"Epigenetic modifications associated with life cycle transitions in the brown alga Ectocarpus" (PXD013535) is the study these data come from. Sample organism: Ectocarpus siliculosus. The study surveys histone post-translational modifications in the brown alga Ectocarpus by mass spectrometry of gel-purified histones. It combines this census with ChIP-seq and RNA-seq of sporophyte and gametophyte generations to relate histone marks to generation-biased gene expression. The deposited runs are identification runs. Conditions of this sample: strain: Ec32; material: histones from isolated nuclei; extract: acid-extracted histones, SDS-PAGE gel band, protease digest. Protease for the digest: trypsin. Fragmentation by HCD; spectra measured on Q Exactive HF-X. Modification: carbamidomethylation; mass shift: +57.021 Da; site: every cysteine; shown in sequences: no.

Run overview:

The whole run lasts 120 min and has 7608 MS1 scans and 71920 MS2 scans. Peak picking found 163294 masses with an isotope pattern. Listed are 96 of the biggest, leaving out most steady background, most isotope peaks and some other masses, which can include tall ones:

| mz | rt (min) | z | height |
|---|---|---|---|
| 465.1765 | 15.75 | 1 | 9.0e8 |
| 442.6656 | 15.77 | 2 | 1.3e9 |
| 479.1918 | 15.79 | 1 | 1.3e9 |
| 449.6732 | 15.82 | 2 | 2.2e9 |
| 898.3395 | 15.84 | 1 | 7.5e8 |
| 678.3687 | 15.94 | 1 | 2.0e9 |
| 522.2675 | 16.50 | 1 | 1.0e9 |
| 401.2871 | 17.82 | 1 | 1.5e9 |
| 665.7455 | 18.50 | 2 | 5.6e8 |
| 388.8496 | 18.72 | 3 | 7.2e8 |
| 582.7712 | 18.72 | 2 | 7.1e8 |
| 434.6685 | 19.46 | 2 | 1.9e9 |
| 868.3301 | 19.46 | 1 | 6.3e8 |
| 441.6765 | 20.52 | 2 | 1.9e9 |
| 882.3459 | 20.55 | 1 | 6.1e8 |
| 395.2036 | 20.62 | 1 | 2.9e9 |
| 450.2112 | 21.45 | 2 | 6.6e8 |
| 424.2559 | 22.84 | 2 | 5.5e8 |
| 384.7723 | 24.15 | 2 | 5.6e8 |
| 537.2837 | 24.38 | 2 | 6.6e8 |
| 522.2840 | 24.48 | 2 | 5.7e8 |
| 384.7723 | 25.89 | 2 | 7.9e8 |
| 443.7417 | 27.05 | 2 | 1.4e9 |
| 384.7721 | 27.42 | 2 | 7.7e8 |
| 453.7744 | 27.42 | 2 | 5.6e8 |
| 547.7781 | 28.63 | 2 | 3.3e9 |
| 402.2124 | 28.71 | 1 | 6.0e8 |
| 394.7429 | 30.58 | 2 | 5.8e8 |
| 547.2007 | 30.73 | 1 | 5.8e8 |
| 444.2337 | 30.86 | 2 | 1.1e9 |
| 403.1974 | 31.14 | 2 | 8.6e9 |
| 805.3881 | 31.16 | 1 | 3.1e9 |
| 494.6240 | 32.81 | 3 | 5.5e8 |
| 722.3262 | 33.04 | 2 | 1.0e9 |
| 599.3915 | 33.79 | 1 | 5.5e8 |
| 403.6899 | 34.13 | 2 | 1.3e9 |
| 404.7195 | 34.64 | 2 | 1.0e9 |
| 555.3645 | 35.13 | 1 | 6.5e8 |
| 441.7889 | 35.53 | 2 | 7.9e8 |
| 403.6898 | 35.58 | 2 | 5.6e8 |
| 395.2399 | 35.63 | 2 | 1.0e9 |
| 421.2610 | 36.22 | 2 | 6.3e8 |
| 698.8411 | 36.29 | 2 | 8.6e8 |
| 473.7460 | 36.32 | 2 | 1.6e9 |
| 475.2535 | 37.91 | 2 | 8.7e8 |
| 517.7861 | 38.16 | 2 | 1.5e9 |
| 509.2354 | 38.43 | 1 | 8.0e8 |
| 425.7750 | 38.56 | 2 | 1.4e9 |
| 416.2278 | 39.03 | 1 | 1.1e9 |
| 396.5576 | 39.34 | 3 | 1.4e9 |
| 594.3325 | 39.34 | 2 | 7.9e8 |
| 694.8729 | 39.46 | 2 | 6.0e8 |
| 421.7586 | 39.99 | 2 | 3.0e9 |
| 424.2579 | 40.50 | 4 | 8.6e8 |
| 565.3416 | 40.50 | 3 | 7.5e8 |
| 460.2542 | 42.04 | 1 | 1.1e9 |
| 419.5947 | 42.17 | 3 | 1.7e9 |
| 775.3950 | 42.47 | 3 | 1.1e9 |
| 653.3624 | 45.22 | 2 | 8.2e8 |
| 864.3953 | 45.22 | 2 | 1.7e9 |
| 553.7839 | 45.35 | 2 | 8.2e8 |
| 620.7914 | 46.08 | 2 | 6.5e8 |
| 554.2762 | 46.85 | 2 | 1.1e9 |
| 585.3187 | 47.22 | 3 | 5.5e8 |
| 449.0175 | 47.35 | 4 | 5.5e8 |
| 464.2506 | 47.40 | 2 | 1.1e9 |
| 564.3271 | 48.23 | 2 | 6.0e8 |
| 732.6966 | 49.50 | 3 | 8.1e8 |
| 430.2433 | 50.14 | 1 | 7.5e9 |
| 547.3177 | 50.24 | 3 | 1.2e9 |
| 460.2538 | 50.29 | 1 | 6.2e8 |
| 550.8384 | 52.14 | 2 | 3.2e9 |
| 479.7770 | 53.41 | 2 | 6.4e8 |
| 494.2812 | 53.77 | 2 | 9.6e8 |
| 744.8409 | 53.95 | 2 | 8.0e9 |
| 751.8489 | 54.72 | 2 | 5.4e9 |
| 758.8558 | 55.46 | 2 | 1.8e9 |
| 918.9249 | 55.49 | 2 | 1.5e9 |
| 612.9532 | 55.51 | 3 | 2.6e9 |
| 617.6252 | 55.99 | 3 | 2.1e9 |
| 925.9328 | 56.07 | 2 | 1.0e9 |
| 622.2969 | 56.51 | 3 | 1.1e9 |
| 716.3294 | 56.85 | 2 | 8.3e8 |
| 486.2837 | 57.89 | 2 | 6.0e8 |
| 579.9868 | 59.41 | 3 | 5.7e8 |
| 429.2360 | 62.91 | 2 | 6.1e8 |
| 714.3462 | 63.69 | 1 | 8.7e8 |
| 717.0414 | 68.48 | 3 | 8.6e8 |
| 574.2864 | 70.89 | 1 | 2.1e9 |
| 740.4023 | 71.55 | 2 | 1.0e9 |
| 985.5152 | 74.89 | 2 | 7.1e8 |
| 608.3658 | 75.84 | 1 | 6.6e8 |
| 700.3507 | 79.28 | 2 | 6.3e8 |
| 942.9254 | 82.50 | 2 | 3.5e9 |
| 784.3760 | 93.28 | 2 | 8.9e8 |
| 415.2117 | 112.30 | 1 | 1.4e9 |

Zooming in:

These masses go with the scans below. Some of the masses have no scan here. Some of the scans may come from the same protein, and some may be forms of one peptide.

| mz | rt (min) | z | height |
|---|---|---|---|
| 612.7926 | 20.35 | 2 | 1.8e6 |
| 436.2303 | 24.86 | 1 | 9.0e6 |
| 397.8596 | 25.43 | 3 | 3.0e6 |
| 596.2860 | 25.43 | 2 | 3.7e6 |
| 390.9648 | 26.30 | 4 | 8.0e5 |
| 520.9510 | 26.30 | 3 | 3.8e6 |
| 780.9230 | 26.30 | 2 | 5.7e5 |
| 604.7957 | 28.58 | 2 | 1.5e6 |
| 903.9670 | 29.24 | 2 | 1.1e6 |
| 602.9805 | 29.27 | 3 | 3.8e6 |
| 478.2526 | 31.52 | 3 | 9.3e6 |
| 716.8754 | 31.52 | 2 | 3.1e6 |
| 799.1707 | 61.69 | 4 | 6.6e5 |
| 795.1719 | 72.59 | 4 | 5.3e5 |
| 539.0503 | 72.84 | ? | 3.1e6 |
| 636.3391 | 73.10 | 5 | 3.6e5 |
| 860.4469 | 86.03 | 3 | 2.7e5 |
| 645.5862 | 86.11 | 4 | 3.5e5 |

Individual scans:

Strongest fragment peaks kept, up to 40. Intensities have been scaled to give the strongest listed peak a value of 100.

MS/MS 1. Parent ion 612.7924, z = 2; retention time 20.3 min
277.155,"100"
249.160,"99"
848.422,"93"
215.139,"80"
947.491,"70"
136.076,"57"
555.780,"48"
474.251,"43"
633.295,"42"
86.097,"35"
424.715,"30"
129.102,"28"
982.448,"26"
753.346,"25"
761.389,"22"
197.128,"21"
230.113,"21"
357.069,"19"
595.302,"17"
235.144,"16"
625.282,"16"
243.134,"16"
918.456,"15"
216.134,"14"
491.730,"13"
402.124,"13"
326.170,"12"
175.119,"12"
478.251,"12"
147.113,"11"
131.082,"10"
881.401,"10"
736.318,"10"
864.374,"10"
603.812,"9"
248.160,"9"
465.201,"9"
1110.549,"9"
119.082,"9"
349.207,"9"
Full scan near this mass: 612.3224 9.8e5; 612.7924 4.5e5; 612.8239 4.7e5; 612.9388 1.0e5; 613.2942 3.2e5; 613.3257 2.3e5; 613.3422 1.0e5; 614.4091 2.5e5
Hits:
1. EITQQM[Oxidation]ETTK [99%]
Peak assignments: 215.139 (a(2)), 86.097 (imm(L/I)), 129.102 (y(1)-H2O), 982.448 (y(8)), 753.346 (y(6)), 625.282 (y(5)), 243.134 (b(2)), 918.456 (y(8)-CH4SO), 491.730 (y(8)++), 326.170 (b(3)-H2O), 478.251 (y(4)), 147.113 (y(1)), 881.401 (y(7)), 736.318 (y(6)-NH3), 864.374 (y(7)-NH3), 248.160 (y(2)), 349.207 (y(3))
Likely co-fragmented peptide: IYVSKNENTR, charge 2, m/z 612.32; its peaks: 175.119 (y(1)), 277.155 (b(2)), 633.295 (y(5)), 761.389 (y(6)), 848.422 (y(7)), 947.491 (y(8)), 1110.549 (y(9))

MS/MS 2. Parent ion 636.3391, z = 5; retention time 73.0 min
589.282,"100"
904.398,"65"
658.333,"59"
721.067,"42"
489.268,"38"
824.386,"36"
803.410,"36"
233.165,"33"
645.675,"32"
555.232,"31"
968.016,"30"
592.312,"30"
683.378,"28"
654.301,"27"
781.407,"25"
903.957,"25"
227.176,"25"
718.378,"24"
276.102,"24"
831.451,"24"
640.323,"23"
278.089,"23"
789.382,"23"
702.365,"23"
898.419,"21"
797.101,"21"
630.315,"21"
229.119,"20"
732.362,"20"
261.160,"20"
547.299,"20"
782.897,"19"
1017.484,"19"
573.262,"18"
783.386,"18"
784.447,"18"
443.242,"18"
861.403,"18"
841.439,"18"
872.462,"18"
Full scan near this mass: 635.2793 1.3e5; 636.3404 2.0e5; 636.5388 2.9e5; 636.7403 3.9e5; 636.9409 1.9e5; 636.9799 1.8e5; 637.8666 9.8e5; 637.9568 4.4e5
Hits:
1. KQWSQMDIIIKEITQQM[Oxidation]ETTKQNVLK [90%]
Peak assignments: 904.398 (b(7)), 658.333 (b(5)), 721.067 (y(18)+++), 645.675 (y(16)+++), 968.016 (y(16)++), 683.378 (y(17)+++), 903.957 (y(15)++), 640.323 (b(5)-H2O), 789.382 (b(6)), 797.101 (y(20)+++), 782.897 (y(13)++), 1017.484 (b(8)), 783.386 (b(19)+++), 443.242 (b(3))

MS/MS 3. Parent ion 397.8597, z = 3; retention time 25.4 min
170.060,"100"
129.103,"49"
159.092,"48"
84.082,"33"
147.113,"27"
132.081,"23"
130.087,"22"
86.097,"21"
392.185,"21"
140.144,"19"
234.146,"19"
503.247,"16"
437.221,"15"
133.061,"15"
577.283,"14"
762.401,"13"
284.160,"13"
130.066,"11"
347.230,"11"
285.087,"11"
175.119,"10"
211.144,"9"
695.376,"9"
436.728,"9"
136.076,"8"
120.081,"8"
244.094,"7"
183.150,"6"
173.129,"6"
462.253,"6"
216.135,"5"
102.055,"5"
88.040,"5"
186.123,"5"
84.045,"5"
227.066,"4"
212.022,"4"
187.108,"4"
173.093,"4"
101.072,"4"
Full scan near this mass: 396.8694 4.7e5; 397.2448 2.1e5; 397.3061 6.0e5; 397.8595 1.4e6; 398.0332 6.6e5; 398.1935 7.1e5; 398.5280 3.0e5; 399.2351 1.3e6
Hits:
1. WDQGKDDLSK [99%]
Peak assignments: 129.103 (y(1)-H2O), 159.092 (imm(W)), 84.082 (imm(K-NH3)), 147.113 (y(1)), 130.087 (y(1)-NH3), 86.097 (imm(L/I)), 392.185 (prec-NH3+++), 234.146 (y(2)), 503.247 (y(9)++), 437.221 (y(8)-NH3++), 577.283 (y(5)), 762.401 (y(7)), 347.230 (y(3)), 436.728 (y(8)-H2O++), 462.253 (y(4)), 216.135 (y(2)-H2O), 88.040 (imm(D)), 84.045 (imm(Q-NH3)), 101.072 (imm(Q))

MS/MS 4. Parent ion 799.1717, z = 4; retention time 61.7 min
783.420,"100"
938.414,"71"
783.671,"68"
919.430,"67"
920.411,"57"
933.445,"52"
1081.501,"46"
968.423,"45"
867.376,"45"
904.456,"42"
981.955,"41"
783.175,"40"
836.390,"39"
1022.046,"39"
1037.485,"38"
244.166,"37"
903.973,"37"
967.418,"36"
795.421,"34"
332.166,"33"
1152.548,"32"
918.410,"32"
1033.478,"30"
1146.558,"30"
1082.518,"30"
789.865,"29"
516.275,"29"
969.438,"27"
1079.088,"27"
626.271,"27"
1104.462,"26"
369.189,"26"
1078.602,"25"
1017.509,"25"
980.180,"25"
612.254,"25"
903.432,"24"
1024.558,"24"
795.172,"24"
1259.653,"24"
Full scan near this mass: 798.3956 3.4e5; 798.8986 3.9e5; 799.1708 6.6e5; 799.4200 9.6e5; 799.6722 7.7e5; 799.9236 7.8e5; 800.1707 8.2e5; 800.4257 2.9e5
Hits:
1. KQWSQM[Oxidation]DIIIKEITQQM[Oxidation]ETTKQNVLK [60%]
Peak assignments: 783.420 (prec-CH4SO++++ 13C), 783.671 (prec-CH4SO++++ 13C2), 783.175 (prec-CH4SO++++), 903.973 (y(15)++), 1033.478 (b(8)), 1146.558 (b(9)), 1024.558 (y(17)++), 1259.653 (b(10))

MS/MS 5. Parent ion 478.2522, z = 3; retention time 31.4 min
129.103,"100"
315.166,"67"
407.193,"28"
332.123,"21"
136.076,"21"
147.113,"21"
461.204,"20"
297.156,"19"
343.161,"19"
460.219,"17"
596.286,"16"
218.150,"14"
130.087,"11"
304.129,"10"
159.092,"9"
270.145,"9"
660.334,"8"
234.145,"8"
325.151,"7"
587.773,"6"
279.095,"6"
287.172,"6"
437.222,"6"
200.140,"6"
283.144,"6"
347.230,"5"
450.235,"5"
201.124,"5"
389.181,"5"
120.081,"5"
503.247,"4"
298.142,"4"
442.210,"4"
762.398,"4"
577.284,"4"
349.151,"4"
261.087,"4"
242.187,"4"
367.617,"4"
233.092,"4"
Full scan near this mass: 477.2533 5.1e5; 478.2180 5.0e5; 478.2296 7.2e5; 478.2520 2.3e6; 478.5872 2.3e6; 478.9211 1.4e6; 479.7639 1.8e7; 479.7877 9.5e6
Relative to scan 3, the neutral mass is about 241.18 Da heavier. The peaks in common include scan 3's y(1), y(2), y(3), y(5), y(7) and y(9)++.
Hits:
1. LKWDQGKDDLSK [99%]
Peak assignments: 129.103 (y(1)-H2O), 147.113 (y(1)), 596.286 (y(10)++), 130.087 (y(1)-NH3), 159.092 (imm(W)), 660.334 (y(11)++), 234.145 (y(2)), 587.773 (y(10)-NH3++), 437.222 (y(8)-NH3++), 347.230 (y(3)), 503.247 (y(9)++), 762.398 (y(7)), 577.284 (y(5)), 242.187 (b(2))

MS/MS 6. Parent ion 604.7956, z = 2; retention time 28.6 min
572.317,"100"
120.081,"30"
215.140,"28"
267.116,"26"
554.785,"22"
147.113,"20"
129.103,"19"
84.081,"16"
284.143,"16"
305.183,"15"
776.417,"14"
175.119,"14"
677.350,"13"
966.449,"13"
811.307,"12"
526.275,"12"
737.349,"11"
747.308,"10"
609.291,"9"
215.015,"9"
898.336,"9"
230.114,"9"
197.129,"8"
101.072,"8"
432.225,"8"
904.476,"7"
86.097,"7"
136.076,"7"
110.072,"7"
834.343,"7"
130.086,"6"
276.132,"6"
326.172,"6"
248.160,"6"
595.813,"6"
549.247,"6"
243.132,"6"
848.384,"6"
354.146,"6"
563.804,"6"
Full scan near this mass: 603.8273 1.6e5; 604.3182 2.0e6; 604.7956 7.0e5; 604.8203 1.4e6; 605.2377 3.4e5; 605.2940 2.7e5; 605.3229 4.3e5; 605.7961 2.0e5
Compared with scan 1, this peptide measures about 15.99 Da lighter. Shared peaks include that scan's b(2), y(1) and y(2). Shifted by that mass: that scan's y(5) to 609.291, y(6) to 737.349, y(8) to 966.449.
Hits:
1. EITQQMETTK [99%]
Peak assignments: 215.140 (a(2)), 147.113 (y(1)), 129.103 (y(1)-H2O), 84.081 (imm(K-NH3)), 966.449 (y(8)), 737.349 (y(6)), 609.291 (y(5)), 101.072 (imm(Q)), 86.097 (imm(L/I)), 130.086 (y(1)-NH3), 326.172 (b(3)-H2O), 248.160 (y(2)), 243.132 (b(2)), 848.384 (y(7)-NH3)
Likely co-fragmented peptide: VGFQVKEDGTK, charge 2, m/z 604.32; its peaks: 305.183 (y(3)), 432.225 (b(4)), 677.350 (y(6)), 776.417 (y(7)), 904.476 (y(8))

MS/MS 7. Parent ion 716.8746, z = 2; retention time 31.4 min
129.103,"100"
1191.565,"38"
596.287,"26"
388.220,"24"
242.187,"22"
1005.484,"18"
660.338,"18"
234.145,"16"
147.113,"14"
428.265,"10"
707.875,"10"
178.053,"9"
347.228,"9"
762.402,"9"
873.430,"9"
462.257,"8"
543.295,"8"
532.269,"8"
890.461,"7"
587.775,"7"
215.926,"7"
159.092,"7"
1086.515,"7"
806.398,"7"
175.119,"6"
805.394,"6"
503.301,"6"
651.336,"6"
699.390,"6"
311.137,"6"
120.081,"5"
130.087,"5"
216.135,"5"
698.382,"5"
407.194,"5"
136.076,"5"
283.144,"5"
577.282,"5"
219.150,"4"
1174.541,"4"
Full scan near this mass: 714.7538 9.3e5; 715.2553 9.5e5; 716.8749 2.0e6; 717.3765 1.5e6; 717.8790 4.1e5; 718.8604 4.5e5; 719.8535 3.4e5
Same neutral mass as scan 5, at another charge and at about the same time. Recurring here: scan 5's b(2), y(1), y(2), y(3), y(5), y(7), y(10)++ and y(11)++.
Hits:
1. LKWDQGKDDLSK [99%]
Peak assignments: 129.103 (y(1)-H2O), 1191.565 (y(10)), 596.287 (y(10)++), 242.187 (b(2)), 1005.484 (y(9)), 660.338 (y(11)++), 234.145 (y(2)), 147.113 (y(1)), 428.265 (b(3)), 707.875 (prec-H2O++), 347.228 (y(3)), 762.402 (y(7)), 873.430 (y(8)-NH3), 462.257 (y(4)), 543.295 (b(4)), 890.461 (y(8)), 587.775 (y(10)-NH3++), 159.092 (imm(W)), 1086.515 (b(9)), 651.336 (y(11)-H2O++), 130.087 (y(1)-NH3), 216.135 (y(2)-H2O), 577.282 (y(5)), 1174.541 (y(10)-NH3)

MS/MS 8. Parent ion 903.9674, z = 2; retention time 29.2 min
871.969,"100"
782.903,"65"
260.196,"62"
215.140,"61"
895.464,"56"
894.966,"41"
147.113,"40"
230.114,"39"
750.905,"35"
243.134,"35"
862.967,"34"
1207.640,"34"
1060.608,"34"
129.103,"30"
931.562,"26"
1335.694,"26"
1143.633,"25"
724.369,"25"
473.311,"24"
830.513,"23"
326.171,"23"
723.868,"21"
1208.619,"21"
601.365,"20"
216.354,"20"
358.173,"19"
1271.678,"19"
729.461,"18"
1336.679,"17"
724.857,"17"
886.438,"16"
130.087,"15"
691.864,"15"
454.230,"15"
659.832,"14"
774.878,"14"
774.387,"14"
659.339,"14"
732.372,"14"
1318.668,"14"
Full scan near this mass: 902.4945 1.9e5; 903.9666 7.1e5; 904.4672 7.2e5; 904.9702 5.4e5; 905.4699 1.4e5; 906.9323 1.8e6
Relative to scan 1, this peptide measures about 582.35 Da heavier. Recurring here: that scan's b(2) and y(1). Shifted by that mass: that scan's y(2) to 830.513 (y(7) here), y(3) to 931.562 (y(8) here), y(4) to 1060.608 (y(9) here), y(5) to 1207.640 (y(10) here), y(6) to 1335.694 (y(11) here).
Hits:
1. EITQQM[Oxidation]ETTKQNVLK [99%]
Peak assignments: 871.969 (prec-CH4SO++), 782.903 (y(13)++), 260.196 (y(2)), 215.140 (a(2)), 895.464 (prec-NH3++), 894.966 (prec-H2O++), 147.113 (y(1)), 230.114 (TQ internal), 750.905 (y(13)-CH4SO++), 243.134 (b(2)), 1207.640 (y(10)), 1060.608 (y(9)), 129.103 (y(1)-H2O), 931.562 (y(8)), 1335.694 (y(11)), 1143.633 (y(10)-CH4SO), 724.369 (y(12)-NH3++ 13C), 473.311 (y(4)), 830.513 (y(7)), 326.171 (b(3)-H2O), 723.868 (y(12)-NH3++), 601.365 (y(5)), 358.173 (TQQ internal), 729.461 (y(6)), 130.087 (y(1)-NH3), 454.230 (b(4)-H2O), 659.832 (y(11)-NH3++), 774.387 (b(13)++), 659.339 (y(11)-H2O++), 732.372 (y(12)++), 1318.668 (y(11)-NH3)

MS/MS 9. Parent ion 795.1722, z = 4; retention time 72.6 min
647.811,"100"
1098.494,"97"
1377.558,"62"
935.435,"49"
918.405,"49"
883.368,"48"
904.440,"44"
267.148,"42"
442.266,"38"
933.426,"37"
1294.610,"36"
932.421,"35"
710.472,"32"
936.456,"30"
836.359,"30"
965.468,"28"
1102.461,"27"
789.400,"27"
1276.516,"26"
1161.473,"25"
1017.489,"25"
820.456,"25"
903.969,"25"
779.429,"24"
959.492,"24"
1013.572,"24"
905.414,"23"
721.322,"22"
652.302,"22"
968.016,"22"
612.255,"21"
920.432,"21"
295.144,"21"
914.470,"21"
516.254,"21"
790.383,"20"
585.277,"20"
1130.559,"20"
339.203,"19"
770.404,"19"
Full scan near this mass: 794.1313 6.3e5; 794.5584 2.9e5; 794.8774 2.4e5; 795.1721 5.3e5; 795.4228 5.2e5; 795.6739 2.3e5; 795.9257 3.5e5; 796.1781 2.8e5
Same neutral mass as scan 2, at another charge and at about the same time. Shared peaks include scan 2's b(8), y(15)++ and y(16)++.
Hits:
1. KQWSQMDIIIKEITQQM[Oxidation]ETTKQNVLK [60%]
Peak assignments: 1017.489 (b(8)), 903.969 (y(15)++), 959.492 (y(16)-NH3++), 968.016 (y(16)++), 1130.559 (b(9))

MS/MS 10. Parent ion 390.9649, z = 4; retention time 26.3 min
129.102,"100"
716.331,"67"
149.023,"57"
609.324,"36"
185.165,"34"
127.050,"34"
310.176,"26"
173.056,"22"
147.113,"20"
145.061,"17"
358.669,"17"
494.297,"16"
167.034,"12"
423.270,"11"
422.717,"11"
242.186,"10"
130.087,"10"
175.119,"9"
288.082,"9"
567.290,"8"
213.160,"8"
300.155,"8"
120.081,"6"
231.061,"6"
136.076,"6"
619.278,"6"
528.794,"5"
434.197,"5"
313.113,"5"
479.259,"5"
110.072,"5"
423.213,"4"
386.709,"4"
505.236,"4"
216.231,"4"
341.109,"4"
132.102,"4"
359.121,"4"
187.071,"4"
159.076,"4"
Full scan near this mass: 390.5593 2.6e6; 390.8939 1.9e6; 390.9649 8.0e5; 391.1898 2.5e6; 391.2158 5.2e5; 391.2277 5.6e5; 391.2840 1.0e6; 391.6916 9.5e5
Relative to scan 5, the neutral mass is about 128.10 Da heavier. Shared peaks include that scan's b(2) and y(1). Moved by the same mass, divided by the ion's charge: that scan's y(9)++ to 567.290 (y(10)++ here).
Hits:
1. LKWDQGKDDLSKK [90%]
Peak assignments: 129.102 (y(1)-H2O), 147.113 (y(1)), 242.186 (b(2)), 130.087 (y(1)-NH3), 567.290 (y(10)++), 386.709 (prec-NH3++++)
Likely co-fragmented peptide: IVLKPNAGSDR, charge 3, m/z 390.56; its peaks: 175.119 (y(1)), 213.160 (b(2)), 434.197 (y(4)), 505.236 (y(5)), 619.278 (y(6)), 716.331 (y(7))

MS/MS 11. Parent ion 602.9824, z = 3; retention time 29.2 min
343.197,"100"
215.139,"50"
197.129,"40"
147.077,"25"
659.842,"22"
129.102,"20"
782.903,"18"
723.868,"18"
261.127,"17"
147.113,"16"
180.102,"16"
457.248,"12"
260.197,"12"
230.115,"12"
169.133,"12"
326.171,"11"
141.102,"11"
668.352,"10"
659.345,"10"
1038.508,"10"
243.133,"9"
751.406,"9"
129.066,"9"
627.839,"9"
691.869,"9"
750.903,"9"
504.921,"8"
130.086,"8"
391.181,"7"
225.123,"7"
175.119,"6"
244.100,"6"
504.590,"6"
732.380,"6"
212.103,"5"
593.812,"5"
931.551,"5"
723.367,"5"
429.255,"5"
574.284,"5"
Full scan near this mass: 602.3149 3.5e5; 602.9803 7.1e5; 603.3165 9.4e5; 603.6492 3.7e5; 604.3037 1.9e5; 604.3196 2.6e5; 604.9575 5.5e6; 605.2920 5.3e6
The same neutral mass as scan 8, at another charge and at about the same time. Recurring here: that scan's b(2), y(1), y(2), y(8), y(12)++ and y(13)++.
Hits:
1. EITQQM[Oxidation]ETTKQNVLK [90%]
Peak assignments: 343.197 (ITQ internal), 215.139 (a(2)), 659.842 (y(11)-NH3++), 129.102 (y(1)-H2O), 782.903 (y(13)++), 723.868 (y(12)-NH3++), 147.113 (y(1)), 260.197 (y(2)), 326.171 (b(3)-H2O), 668.352 (y(11)++), 659.345 (y(11)-H2O++), 243.133 (b(2)), 751.406 (y(13)-CH4SO++ 13C), 750.903 (y(13)-CH4SO++), 130.086 (y(1)-NH3), 225.123 (b(2)-H2O), 732.380 (y(12)++), 931.551 (y(8)), 723.367 (y(12)-H2O++)

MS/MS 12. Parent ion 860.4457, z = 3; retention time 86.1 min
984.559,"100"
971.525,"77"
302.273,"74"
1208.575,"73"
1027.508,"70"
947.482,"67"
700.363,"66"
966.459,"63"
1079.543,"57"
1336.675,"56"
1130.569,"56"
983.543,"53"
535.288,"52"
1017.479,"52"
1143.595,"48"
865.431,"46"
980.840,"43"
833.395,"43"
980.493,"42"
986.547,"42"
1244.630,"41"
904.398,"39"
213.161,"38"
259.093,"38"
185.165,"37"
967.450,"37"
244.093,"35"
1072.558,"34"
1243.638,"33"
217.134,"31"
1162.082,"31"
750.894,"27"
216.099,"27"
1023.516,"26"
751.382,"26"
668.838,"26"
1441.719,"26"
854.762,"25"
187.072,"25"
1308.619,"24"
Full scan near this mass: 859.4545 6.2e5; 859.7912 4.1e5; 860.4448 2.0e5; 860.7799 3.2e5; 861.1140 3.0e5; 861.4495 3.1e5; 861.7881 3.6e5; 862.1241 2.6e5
Compared with scan 2, this peptide measures about 598.34 Da lighter. Recurring here: that scan's b(7) and b(8). Shifted by that mass, divided by the ion's charge: scan 2's y(16)++ to 668.838 (y(11)++ here).
Hits:
1. KQWSQMDIIIKEITQQMETTK [90%]
Peak assignments: 1208.575 (y(10)), 966.459 (y(8)), 1079.543 (y(9)), 1336.675 (y(11)), 1130.569 (b(9)), 1017.479 (b(8)), 904.398 (b(7)), 1243.638 (b(10)), 1162.082 (y(19)++), 750.894 (b(12)++), 668.838 (y(11)++), 854.762 (prec-NH3+++)

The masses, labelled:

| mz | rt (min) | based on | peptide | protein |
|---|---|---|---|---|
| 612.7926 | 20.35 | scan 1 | EITQQM[Oxidation]ETTK | atpF |
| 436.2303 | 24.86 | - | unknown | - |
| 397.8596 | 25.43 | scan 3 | WDQGKDDLSK | atpF |
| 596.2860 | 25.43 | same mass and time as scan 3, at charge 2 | WDQGKDDLSK | atpF |
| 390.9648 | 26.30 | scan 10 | LKWDQGKDDLSKK | atpF |
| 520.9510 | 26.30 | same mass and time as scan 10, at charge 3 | LKWDQGKDDLSKK | atpF |
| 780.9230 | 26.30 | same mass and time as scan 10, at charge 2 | LKWDQGKDDLSKK | atpF |
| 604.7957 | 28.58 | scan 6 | EITQQMETTK | atpF |
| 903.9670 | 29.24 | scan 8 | EITQQM[Oxidation]ETTKQNVLK | atpF |
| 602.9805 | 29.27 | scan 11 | EITQQM[Oxidation]ETTKQNVLK | atpF |
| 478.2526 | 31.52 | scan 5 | LKWDQGKDDLSK | atpF |
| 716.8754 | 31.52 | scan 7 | LKWDQGKDDLSK | atpF |
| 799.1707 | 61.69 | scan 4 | KQWSQM[Oxidation]DIIIKEITQQM[Oxidation]ETTKQNVLK (uncertain) | atpF, if the peptide is right |
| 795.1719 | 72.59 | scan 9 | KQWSQMDIIIKEITQQM[Oxidation]ETTKQNVLK (uncertain) | atpF, if the peptide is right |
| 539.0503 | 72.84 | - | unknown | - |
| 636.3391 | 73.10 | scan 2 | KQWSQMDIIIKEITQQM[Oxidation]ETTKQNVLK | atpF |
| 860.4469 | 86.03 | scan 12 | KQWSQMDIIIKEITQQMETTK | atpF |
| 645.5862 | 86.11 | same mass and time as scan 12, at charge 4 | KQWSQMDIIIKEITQQMETTK | atpF |

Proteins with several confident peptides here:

- Scans 1, 2, 3, 5, 6, 7, 8, 10, 11 and 12: 7 peptides of ATP synthase subunit b, chloroplastic (atpF, D1J795). These scans cover residues 74-112 of its 169 residues. Scans 4 and 9 may belong here too.